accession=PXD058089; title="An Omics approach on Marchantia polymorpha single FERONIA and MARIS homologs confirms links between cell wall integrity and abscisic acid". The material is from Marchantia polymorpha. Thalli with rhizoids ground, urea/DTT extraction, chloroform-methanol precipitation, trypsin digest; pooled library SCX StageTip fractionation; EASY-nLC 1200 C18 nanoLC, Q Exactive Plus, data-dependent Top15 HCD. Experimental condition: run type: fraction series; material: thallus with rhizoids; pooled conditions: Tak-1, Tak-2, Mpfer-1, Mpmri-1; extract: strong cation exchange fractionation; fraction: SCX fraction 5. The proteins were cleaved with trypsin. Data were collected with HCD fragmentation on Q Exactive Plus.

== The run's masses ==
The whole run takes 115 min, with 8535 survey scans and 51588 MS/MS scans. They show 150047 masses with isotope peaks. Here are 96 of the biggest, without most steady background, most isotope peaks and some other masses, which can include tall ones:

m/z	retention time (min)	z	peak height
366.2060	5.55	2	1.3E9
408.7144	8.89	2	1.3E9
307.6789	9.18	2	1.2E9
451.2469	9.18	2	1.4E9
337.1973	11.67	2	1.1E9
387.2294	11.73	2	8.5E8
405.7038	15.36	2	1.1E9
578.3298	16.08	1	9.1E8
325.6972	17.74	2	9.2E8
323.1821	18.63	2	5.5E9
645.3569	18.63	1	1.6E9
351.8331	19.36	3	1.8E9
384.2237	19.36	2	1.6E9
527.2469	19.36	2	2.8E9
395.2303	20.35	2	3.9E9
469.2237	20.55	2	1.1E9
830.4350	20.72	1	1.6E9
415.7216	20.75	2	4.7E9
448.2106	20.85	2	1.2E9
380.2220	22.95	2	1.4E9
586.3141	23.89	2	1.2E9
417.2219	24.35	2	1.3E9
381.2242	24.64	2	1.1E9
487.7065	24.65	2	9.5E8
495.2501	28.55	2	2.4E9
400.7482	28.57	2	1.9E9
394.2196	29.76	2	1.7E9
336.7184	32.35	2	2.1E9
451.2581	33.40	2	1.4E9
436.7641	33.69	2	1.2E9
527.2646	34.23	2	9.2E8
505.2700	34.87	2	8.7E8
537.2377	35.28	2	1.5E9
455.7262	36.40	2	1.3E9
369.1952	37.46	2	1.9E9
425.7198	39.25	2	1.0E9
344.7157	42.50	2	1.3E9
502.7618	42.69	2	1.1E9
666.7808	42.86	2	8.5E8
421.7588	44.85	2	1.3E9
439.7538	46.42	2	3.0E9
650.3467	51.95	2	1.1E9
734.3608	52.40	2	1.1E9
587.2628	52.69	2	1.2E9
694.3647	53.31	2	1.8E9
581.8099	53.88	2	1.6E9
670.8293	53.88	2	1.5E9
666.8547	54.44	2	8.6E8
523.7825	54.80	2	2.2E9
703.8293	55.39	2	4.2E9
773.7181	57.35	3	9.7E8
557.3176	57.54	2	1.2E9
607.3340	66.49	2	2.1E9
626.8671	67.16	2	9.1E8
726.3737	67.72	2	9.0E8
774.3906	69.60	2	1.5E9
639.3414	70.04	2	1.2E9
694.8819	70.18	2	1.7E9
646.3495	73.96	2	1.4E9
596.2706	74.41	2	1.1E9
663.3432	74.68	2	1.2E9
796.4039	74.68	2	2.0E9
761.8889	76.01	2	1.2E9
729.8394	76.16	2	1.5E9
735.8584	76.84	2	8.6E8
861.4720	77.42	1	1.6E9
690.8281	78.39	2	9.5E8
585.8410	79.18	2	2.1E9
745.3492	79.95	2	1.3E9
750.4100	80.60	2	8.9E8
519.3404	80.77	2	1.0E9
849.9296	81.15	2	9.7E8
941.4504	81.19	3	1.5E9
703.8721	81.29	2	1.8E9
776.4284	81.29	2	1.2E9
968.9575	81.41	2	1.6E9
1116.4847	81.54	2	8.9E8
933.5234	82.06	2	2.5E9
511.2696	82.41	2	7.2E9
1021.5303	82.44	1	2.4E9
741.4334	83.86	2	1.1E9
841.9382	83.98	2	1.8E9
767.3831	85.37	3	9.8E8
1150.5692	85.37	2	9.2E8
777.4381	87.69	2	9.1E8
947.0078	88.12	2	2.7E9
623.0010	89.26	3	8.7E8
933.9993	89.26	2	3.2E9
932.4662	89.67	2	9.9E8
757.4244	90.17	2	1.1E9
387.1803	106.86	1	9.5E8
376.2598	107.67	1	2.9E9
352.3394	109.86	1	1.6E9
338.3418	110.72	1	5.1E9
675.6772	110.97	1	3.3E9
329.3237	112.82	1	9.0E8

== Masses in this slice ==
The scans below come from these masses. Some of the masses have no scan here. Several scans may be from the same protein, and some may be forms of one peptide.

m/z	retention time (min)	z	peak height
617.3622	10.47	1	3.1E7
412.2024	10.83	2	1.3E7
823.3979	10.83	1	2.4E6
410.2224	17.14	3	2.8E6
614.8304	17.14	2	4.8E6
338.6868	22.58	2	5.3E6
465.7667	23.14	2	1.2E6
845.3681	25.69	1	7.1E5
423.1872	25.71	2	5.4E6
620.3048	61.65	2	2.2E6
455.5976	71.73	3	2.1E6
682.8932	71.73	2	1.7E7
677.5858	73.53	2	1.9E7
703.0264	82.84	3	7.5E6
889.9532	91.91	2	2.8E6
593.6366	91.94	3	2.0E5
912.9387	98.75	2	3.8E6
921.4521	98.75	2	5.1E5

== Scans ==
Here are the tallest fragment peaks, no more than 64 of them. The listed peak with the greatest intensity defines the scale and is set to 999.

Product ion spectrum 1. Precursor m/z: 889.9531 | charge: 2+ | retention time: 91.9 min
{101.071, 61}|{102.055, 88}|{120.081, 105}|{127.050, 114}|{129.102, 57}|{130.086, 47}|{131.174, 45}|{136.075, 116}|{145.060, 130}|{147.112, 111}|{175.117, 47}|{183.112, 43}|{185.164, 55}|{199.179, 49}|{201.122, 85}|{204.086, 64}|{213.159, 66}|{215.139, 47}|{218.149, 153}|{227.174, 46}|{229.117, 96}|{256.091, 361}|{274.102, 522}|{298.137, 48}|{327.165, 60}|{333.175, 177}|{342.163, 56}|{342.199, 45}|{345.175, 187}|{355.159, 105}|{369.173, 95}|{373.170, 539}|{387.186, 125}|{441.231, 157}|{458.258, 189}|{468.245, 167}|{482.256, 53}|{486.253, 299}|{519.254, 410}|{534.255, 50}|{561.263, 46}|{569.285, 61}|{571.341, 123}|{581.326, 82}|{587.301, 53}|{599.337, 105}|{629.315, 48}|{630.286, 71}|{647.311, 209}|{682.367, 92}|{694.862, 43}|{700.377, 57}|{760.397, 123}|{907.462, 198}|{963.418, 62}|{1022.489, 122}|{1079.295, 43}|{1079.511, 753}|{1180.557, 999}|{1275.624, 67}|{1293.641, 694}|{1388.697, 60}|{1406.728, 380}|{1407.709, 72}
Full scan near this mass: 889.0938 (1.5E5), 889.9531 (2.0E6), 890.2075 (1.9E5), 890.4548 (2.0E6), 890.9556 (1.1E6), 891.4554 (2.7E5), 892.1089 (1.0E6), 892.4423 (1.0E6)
What each peak is: 1180.56 y10, 1079.51 y9, 1293.64 y11, 373.17 b4, 274.10 b3, 519.25 y4, 1406.73 y12, 256.09 b3-H2O, 486.25 b5, 647.31 y5, 907.46 y7, 458.26 a5, 345.18 a4, 333.18 y3, 468.25 b5-H2O, 218.15 y2, 145.06 b2, 387.19 int LTGD, 760.40 y6, 571.34 a6, 1022.49 y8, 127.05 b2-H2O, 147.11 y1, 599.34 b6, 355.16 b4-H2O, 120.08 immonium F, 229.12 int EV, 682.37 b7-H2O, 102.06 immonium E, 201.12 y2-NH3, 581.33 b6-H2O, 630.29 y5-NH3, 1275.62 y11-H2O, 213.16 int VL, 101.07 immonium Q, 129.10 y1-H2O, 185.16 int VL-CO, 199.18 int LL-CO, 215.14 int LT, 130.09 y1-NH3, 227.17 int LL, 342.20 int EVL, 694.86 y12-H2O 2+
Proposed peptide: GSEVLLTGDFLQWDAK (0.99)
From: AMP-activated protein kinase glycogen-binding domain-containing protein (Mp_1g06650, A0AAF6AM98)

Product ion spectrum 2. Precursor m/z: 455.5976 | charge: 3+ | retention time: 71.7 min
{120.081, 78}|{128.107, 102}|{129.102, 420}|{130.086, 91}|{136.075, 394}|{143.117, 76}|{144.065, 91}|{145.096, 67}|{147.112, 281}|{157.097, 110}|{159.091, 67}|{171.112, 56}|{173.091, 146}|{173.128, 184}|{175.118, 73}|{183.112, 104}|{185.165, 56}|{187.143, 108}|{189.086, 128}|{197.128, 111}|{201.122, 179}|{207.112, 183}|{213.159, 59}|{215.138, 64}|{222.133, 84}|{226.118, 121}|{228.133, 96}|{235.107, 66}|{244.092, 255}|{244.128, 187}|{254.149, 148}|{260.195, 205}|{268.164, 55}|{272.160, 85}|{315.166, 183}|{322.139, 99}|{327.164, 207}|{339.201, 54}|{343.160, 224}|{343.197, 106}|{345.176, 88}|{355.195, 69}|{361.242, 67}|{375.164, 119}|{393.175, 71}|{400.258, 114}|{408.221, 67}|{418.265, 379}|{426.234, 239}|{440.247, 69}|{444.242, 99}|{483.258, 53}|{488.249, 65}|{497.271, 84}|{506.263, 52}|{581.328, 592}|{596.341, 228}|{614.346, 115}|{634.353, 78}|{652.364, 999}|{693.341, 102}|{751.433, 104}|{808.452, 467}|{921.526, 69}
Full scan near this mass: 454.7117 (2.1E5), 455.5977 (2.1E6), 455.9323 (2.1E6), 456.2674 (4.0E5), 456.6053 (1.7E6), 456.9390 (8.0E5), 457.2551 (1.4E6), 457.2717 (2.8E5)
What each peak is: 652.36 y6, 581.33 y5, 808.45 y8, 129.10 y1-H2O, 136.08 immonium Y, 418.27 y4, 147.11 y1, 426.23 b5-H2O, 596.34 b7-H2O, 260.20 y2, 244.13 int TAA, 173.13 a2, 207.11 int AY-CO, 201.12 b2, 254.15 b3-H2O, 173.09 int TA, 226.12 int TAA-H2O, 614.35 b7, 400.26 y4-H2O, 197.13 int TI-H2O, 157.10 int GV, 187.14 int TI-CO, 343.20 b4, 183.11 b2-H2O, 751.43 y7, 444.24 b5, 322.14 int YGT, 228.13 int GVA, 130.09 y1-NH3, 345.18 int TAAT, 272.16 b3, 634.35 y6-H2O, 143.12 int IG-CO, 393.18 int AYGT, 921.53 y9, 361.24 y3, 145.10 int TA-CO, 235.11 int AY, 215.14 int TI, 171.11 int IG
Proposed peptide: VTAATIGVAYGTIK (0.99)
From: ATP synthase subunit e, mitochondrial (Mp_4g01040, A0AAF6B519)

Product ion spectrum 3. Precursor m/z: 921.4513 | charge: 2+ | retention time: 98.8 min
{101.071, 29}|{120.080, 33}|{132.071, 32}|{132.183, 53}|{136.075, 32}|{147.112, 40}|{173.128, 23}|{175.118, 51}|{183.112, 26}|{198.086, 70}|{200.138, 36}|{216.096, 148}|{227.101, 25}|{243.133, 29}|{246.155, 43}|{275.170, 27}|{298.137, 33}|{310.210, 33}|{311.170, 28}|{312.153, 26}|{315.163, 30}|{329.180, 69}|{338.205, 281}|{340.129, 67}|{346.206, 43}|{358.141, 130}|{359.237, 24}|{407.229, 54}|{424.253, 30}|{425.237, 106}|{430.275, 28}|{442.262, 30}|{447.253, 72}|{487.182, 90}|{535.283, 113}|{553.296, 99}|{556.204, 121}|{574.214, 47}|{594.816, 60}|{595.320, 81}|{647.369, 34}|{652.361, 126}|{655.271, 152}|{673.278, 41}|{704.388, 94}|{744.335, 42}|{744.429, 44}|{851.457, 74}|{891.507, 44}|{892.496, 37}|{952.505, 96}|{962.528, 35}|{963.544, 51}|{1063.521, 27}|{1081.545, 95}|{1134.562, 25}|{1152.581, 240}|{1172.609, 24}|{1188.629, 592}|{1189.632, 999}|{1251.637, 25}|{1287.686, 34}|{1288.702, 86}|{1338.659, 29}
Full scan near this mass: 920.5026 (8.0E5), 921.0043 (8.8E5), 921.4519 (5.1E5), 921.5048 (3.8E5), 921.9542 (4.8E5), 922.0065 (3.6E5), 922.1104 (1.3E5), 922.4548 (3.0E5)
What each peak is: 1152.58 y11, 952.51 y9, 1081.55 y10, 704.39 y7, 851.46 y8, 447.25 y4, 329.18 y3-NH3, 346.21 y3, 147.11 y1, 647.37 y6, 120.08 immonium F, 101.07 immonium Q, 275.17 y2, 1134.56 y11-H2O
Proposed peptide: C[+57.0215]TLESVAETFGSLTAQK (0.99)
From: Pectinesterase (AXG93_2931s1060, A0A176VVN6)

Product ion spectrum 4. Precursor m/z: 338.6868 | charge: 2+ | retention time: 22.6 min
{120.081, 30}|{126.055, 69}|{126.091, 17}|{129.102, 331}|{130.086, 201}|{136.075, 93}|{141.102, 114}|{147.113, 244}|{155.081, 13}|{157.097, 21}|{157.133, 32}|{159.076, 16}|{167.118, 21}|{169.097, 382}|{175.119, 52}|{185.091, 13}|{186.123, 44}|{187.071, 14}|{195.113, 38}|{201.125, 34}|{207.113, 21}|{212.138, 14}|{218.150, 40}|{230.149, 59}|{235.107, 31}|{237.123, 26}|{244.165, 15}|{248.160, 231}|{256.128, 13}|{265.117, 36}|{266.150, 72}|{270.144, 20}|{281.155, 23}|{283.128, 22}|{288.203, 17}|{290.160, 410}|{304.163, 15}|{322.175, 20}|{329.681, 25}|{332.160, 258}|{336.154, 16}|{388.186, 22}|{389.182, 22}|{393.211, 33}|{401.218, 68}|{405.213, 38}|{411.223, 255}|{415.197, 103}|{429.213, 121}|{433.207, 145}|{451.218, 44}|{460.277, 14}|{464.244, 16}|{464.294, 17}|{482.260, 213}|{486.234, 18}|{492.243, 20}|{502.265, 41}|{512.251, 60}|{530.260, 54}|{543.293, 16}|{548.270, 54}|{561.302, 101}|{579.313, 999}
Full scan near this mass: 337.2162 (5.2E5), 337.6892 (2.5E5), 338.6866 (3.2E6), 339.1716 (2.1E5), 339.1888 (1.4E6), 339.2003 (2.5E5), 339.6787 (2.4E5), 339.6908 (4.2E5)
What each peak is: 129.10 y1-H2O, 147.11 y1, 130.09 y1-NH3, 429.21 y5-H2O, 512.25 b6-H2O, 230.15 b2, 530.26 b6, 548.27 y6, 186.12 y2-H2O, 502.27 a6, 237.12 b5 2+, 329.68 precursor-H2O 2+, 270.14 b3-NH3, 212.14 b2-H2O
Proposed peptide: KTGADGK (0.35)
From: Reverse transcriptase RNase H-like domain-containing protein (AXG93_1543s1610, A0A176VXK2), if the peptide is right

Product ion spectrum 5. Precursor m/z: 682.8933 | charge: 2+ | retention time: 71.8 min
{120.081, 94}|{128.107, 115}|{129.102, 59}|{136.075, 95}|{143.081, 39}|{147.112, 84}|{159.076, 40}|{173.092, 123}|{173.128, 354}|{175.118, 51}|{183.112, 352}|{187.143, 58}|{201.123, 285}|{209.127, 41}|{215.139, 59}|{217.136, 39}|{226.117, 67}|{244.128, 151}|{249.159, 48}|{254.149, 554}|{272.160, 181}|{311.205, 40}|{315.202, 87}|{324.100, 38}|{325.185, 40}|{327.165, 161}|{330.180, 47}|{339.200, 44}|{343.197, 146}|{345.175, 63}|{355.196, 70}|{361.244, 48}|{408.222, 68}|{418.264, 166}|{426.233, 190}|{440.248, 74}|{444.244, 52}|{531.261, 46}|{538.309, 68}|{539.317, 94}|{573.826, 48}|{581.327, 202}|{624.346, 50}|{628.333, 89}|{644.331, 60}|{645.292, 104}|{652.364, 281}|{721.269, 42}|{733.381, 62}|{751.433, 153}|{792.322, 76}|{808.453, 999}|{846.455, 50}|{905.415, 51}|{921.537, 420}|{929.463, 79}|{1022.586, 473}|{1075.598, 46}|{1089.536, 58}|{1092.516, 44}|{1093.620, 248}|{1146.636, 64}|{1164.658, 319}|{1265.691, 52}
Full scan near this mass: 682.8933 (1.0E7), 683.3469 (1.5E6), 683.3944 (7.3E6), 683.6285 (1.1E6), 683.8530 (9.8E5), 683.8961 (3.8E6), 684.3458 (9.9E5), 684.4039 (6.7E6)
The same neutral mass as scan 2, at another charge and at about the same time. Recurring here: that scan's y1, y3, y4, y5, y6, y7, y8 and y9.
What each peak is: 808.45 y8, 254.15 b3-H2O, 1022.59 y10, 921.54 y9, 173.13 a2, 183.11 b2-H2O, 1164.66 y12, 201.12 b2, 652.36 y6, 1093.62 y11, 581.33 y5, 426.23 b5-H2O, 272.16 b3, 418.26 y4, 751.43 y7, 244.13 int TAA, 343.20 b4, 173.09 int TA, 136.08 immonium Y, 539.32 b6-H2O, 315.20 a4, 147.11 y1, 538.31 y11-H2O 2+, 226.12 int TAA-H2O, 345.18 int TAAT, 129.10 y1-H2O, 215.14 int TI, 187.14 int TI-CO, 444.24 b5, 624.35 y13-H2O 2+, 573.83 y12-H2O 2+, 361.24 y3, 325.19 b4-H2O, 159.08 int GT, 143.08 int AA
Proposed peptide: VTAATIGVAYGTIK (0.99)
From: ATP synthase subunit e, mitochondrial (Mp_4g01040, A0AAF6B519)

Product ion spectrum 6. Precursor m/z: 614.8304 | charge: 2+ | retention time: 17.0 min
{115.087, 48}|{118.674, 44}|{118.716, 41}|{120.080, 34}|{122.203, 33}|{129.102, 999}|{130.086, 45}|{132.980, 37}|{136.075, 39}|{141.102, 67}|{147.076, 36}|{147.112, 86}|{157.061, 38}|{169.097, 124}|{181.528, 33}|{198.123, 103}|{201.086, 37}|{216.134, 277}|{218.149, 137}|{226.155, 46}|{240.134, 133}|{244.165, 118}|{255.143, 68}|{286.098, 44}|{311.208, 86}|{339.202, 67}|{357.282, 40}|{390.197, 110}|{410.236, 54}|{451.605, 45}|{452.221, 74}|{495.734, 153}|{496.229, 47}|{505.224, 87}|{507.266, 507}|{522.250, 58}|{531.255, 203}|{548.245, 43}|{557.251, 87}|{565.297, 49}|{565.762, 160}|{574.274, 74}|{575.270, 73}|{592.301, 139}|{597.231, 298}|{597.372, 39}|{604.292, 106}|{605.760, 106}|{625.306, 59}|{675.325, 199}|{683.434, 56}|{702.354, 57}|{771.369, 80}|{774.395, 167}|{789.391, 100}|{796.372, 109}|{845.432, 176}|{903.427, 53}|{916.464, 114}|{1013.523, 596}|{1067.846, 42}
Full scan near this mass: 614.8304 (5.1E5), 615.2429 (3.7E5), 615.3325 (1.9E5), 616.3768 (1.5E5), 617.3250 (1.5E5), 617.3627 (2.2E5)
What each peak is: 129.10 y1-H2O, 1013.52 y11, 507.27 y11 2+, 216.13 b2, 675.33 y7, 845.43 y9, 774.40 y8, 218.15 y2, 240.13 int PAA, 916.46 y10, 390.20 y4, 604.29 y6, 198.12 b2-H2O, 505.22 y5, 147.11 y1, 339.20 int PAAV, 410.24 int PAAVA, 130.09 y1-NH3
Proposed peptide: SKPAAVAVDGDAK (0.99)
From: AMP-activated protein kinase glycogen-binding domain-containing protein (Mp_1g06650, A0AAF6AM98)

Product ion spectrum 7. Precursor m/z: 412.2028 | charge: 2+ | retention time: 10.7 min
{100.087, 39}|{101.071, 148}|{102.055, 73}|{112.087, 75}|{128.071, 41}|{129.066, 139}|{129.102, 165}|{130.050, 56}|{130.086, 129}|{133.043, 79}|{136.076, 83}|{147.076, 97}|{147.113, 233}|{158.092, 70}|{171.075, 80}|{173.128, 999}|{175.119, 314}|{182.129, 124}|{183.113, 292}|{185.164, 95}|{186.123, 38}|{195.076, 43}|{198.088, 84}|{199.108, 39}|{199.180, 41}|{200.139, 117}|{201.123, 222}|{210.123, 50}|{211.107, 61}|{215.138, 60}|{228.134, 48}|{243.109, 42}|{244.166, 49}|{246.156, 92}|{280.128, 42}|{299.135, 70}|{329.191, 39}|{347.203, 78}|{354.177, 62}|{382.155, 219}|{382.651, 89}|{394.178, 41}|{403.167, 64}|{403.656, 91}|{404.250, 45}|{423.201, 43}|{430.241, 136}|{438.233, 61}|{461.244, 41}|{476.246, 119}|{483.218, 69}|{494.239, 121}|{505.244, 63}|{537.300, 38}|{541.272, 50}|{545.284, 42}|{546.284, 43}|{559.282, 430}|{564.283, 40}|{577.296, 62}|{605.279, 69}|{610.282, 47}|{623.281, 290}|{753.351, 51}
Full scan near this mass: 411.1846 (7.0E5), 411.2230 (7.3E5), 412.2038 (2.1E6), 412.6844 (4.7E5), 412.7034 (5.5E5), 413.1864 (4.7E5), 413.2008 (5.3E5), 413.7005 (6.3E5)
What each peak is: 173.13 a2, 559.28 y5-CH4SO, 175.12 y1, 183.11 b2-H2O, 623.28 y5, 201.12 b2, 430.24 y4-CH4SO, 494.24 y4, 112.09 immonium R-NH3, 102.06 immonium E, 158.09 y1-NH3, 423.20 y3
Proposed peptide: SLEATM[+15.9949]R (0.95)
From: AMP-activated protein kinase glycogen-binding domain-containing protein (Mp_1g06650, A0AAF6AM98)

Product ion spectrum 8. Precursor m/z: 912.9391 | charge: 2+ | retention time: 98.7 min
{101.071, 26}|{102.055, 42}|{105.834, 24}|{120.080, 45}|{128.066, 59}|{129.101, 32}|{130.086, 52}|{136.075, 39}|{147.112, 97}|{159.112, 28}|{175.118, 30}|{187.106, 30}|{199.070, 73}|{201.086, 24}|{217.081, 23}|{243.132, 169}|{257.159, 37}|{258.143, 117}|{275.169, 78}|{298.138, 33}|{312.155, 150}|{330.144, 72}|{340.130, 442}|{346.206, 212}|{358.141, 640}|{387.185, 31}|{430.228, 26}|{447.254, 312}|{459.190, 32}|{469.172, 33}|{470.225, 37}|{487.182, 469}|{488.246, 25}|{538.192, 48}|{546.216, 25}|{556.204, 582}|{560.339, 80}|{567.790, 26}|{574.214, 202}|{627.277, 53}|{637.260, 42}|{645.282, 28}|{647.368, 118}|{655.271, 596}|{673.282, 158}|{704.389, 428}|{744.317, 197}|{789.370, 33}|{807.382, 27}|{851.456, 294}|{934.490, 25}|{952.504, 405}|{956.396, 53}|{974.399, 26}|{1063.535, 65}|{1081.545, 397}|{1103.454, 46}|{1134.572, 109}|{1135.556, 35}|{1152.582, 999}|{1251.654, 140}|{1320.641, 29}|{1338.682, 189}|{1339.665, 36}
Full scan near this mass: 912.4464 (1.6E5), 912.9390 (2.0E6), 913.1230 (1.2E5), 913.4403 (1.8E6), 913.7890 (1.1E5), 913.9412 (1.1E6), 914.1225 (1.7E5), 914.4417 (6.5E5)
Against scan 3, the neutral mass is about 17.02 Da lighter. The peaks in common include that scan's y3, y4, y6, y7, y8, y9, y10 and y11.
What each peak is: 1152.58 y11, 358.14 b3, 655.27 b6-H2O, 556.20 b5-H2O, 487.18 b4, 340.13 b3-H2O, 704.39 y7, 952.50 y9, 1081.55 y10, 447.25 y4, 851.46 y8, 346.21 y3, 574.21 b5, 744.32 b7, 1338.68 y13, 243.13 int LE, 673.28 b6, 1251.65 y12, 647.37 y6, 258.14 y2-NH3, 1134.57 y11-H2O, 147.11 y1, 560.34 y5, 275.17 y2, 199.07 int ES-H2O, 330.14 a3, 1063.54 y10-H2O, 956.40 b9-H2O, 130.09 y1-NH3, 1103.45 b10-H2O, 120.08 immonium F, 102.06 immonium E, 257.16 y2-H2O, 1135.56 y11-NH3, 469.17 b4-H2O, 459.19 a4, 129.10 y1-H2O, 387.19 int ESVA, 187.11 int SV, 159.11 int SV-CO, 645.28 a6, 567.79 y11-H2O 2+, 974.40 b9, 101.07 immonium Q, 430.23 y4-NH3, 546.22 a5, 934.49 y9-H2O, 201.09 int AE, 217.08 int ES
Proposed peptide: C[+39.9949]TLESVAETFGSLTAQK (0.70)
From: Pectinesterase (AXG93_2931s1060, A0A176VVN6), if the peptide is right

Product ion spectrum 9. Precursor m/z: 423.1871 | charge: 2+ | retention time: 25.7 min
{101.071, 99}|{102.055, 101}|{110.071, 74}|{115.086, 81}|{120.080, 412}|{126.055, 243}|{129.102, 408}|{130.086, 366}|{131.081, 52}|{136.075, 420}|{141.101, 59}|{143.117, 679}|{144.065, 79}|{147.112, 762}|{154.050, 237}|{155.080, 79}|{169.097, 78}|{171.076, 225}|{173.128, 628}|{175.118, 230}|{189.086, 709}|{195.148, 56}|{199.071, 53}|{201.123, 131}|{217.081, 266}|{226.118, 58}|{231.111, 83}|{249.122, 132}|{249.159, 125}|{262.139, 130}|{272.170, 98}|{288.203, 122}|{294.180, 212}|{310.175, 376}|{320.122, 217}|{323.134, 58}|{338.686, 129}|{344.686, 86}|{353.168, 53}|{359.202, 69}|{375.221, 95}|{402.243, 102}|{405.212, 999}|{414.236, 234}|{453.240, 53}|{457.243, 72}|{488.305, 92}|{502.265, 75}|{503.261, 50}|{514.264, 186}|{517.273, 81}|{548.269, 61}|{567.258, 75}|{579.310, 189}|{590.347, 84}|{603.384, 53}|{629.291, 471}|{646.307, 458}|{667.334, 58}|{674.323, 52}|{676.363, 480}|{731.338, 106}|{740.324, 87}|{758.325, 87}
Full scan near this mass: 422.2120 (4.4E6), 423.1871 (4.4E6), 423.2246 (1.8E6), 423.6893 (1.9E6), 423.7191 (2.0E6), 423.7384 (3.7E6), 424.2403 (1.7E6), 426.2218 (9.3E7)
What each peak is: 147.11 y1, 189.09 a2, 629.29 y5, 136.08 immonium Y, 120.08 immonium F, 129.10 y1-H2O, 310.18 y2, 130.09 y1-NH3, 217.08 b2, 320.12 int DGF, 514.26 y4, 249.12 y4-NH3 2+, 102.06 immonium E, 740.32 y6-H2O, 457.24 y3, 199.07 b2-H2O
Proposed peptide: SEDGFYK (0.99)
From: Autophagy-related protein 27 (Mp_5g09570, A0AAF6BGM6)

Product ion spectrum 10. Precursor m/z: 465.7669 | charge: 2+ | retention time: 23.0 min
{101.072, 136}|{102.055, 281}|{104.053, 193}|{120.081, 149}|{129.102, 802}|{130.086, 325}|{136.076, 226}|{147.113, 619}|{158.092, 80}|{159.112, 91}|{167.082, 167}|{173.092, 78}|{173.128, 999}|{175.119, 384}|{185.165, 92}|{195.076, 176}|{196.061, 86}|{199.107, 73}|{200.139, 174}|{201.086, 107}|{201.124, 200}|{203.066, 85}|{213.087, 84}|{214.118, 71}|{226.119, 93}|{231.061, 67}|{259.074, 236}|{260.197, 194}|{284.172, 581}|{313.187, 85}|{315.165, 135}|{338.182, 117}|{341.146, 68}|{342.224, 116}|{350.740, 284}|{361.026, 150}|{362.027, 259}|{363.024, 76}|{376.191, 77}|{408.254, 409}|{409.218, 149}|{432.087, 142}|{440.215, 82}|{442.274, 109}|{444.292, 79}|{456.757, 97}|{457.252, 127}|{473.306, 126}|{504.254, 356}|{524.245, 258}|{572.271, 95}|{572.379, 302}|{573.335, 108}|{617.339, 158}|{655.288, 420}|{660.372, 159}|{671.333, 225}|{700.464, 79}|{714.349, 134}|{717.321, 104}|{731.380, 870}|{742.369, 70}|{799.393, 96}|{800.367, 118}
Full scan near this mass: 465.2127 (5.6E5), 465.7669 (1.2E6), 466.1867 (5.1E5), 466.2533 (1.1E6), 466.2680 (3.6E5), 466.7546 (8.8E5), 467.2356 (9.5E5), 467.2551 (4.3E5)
What each peak is: 129.10 y1-H2O, 147.11 y1, 130.09 y1-NH3, 671.33 b7, 260.20 y2, 200.14 b2, 315.17 b3, 457.25 precursor-NH3 2+, 456.76 precursor-H2O 2+, 199.11 b4-NH3 2+
Proposed peptide: KADVDAALK (0.55)
From: DNA replication licensing factor MCM3 (AXG93_773s1150, A0A176WCN3), if the peptide is right

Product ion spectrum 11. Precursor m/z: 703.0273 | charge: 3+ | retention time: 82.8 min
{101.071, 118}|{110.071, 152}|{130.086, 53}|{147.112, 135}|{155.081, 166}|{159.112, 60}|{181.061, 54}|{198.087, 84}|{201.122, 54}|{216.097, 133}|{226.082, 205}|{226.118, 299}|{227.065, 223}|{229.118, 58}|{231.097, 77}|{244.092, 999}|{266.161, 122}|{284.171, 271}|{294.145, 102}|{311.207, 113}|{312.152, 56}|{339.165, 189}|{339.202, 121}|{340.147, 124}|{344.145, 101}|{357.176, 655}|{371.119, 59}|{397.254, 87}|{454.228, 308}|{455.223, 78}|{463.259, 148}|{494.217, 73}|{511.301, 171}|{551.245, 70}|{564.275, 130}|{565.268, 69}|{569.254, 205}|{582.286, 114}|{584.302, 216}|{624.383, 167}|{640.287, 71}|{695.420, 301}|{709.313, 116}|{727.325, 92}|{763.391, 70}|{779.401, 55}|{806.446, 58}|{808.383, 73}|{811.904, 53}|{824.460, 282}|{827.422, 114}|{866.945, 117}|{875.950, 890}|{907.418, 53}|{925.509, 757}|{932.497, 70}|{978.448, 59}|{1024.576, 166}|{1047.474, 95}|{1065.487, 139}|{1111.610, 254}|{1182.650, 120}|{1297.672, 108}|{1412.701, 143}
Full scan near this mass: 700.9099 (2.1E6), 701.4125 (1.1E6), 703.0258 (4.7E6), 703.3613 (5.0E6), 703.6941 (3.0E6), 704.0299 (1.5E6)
What each peak is: 244.09 b2, 875.95 y17 2+, 925.51 y8, 357.18 b3, 454.23 b4, 695.42 y6, 226.12 int PGA, 824.46 y7, 284.17 y2, 1111.61 y10, 227.07 b2-NH3, 584.30 y17 3+, 226.08 b2-H2O, 569.25 int PGALDD, 339.17 b3-H2O, 511.30 y4, 624.38 y5, 1024.58 y9, 155.08 int PG, 110.07 immonium H, 463.26 y8 2+, 1412.70 y13, 1065.49 b11-H2O, 147.11 y1, 216.10 a2, 564.28 b6-H2O, 340.15 b3-NH3, 266.16 y2-H2O, 339.20 int LPGA, 1182.65 y11, 101.07 a1, 866.95 y17-H2O 2+, 582.29 b6, 827.42 y16 2+, 1297.67 y12, 344.15 int LDD, 397.25 y3, 231.10 int TE, 932.50 y18 2+, 763.39 y14 2+, 978.45 b10-H2O, 229.12 int DL, 806.45 y7-H2O, 201.12 int VT, 907.42 b9-H2O, 130.09 y1-NH3
Proposed peptide: QDLPGALDDASVTEALNLHK (0.99)
From: Uncharacterized protein (AXG93_3017s1060, A0A176WJH8)

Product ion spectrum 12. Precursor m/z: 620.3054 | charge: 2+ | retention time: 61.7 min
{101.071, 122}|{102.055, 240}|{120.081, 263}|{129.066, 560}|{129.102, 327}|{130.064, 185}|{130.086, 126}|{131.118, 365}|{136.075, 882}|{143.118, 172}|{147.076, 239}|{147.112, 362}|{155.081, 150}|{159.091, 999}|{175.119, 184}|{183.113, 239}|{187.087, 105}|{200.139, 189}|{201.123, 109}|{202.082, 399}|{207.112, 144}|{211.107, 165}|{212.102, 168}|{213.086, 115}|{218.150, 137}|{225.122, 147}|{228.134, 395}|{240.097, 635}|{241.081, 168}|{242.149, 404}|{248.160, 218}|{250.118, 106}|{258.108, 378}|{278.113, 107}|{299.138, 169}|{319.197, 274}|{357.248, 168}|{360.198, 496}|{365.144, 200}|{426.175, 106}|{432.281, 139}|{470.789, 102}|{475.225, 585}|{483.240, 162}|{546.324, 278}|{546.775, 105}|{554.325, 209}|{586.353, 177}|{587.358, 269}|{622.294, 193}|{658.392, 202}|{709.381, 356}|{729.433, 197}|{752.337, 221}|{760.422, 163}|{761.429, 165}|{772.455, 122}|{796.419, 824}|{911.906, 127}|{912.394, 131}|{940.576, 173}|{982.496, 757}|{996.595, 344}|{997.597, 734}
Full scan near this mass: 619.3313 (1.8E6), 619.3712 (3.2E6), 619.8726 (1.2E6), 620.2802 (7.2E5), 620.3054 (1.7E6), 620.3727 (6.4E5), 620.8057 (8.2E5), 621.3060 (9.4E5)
What each peak is: 159.09 immonium W, 136.08 immonium Y, 796.42 y7, 982.50 y8, 240.10 b2-H2O, 258.11 b2, 147.11 y1, 709.38 y6, 129.10 y1-H2O, 546.32 y5, 319.20 y3, 102.06 a1, 365.14 int SYN, 200.14 y2-H2O, 241.08 b2-NH3, 483.24 y8-NH3 2+, 432.28 y4, 218.15 y2, 130.09 y1-NH3, 101.07 immonium Q, 201.12 y2-NH3, 426.18 b3-H2O, 546.78 y9-H2O 2+
Proposed peptide: EQWSYNLTAK (0.99)
From: Pectinesterase (AXG93_2931s1060, A0A176VVN6)

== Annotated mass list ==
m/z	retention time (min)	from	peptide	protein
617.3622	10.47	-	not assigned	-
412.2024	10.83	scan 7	SLEATM[+15.9949]R	AMP-activated protein kinase glycogen-binding domain-containing protein (A0AAF6AM98)
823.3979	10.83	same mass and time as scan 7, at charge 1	SLEATM[+15.9949]R	AMP-activated protein kinase glycogen-binding domain-containing protein (A0AAF6AM98)
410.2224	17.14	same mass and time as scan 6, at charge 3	SKPAAVAVDGDAK	AMP-activated protein kinase glycogen-binding domain-containing protein (A0AAF6AM98)
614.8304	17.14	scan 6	SKPAAVAVDGDAK	AMP-activated protein kinase glycogen-binding domain-containing protein (A0AAF6AM98)
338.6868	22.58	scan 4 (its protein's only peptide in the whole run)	KTGADGK (only a guess)	Reverse transcriptase RNase H-like domain-containing protein (A0A176VXK2), if the peptide is right (rests on one peptide)
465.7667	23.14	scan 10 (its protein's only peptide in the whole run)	KADVDAALK (uncertain)	DNA replication licensing factor MCM3 (A0A176WCN3), if the peptide is right (rests on one peptide)
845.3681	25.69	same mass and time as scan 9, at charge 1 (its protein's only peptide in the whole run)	SEDGFYK	Autophagy-related protein 27 (A0AAF6BGM6) (rests on one peptide)
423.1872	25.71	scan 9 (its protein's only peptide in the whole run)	SEDGFYK	Autophagy-related protein 27 (A0AAF6BGM6) (rests on one peptide)
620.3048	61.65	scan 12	EQWSYNLTAK	Pectinesterase (A0A176VVN6)
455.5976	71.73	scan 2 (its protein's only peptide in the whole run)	VTAATIGVAYGTIK	ATP synthase subunit e, mitochondrial (A0AAF6B519) (rests on one peptide)
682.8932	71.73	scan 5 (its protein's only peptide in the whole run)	VTAATIGVAYGTIK	ATP synthase subunit e, mitochondrial (A0AAF6B519) (rests on one peptide)
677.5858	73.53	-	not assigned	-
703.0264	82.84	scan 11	QDLPGALDDASVTEALNLHK	Uncharacterized protein (A0A176WJH8)
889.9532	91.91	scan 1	GSEVLLTGDFLQWDAK	AMP-activated protein kinase glycogen-binding domain-containing protein (A0AAF6AM98)
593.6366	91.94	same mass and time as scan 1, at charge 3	GSEVLLTGDFLQWDAK	AMP-activated protein kinase glycogen-binding domain-containing protein (A0AAF6AM98)
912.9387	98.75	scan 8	C[+39.9949]TLESVAETFGSLTAQK (uncertain)	Pectinesterase (A0A176VVN6), if the peptide is right
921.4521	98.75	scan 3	C[+57.0215]TLESVAETFGSLTAQK	Pectinesterase (A0A176VVN6)

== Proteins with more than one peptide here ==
- Scans 1, 6 and 7: 3 peptides of AMP-activated protein kinase glycogen-binding domain-containing protein (Mp_1g06650, A0AAF6AM98). These scans cover residues 95-110, 204-216 and 245-251 of its 352 residues.
- Scans 3 and 12: 2 peptides of Pectinesterase (AXG93_2931s1060, A0A176VVN6). These scans cover residues 247-263 and 344-353 of its 375 residues. Scan 8 may belong here too.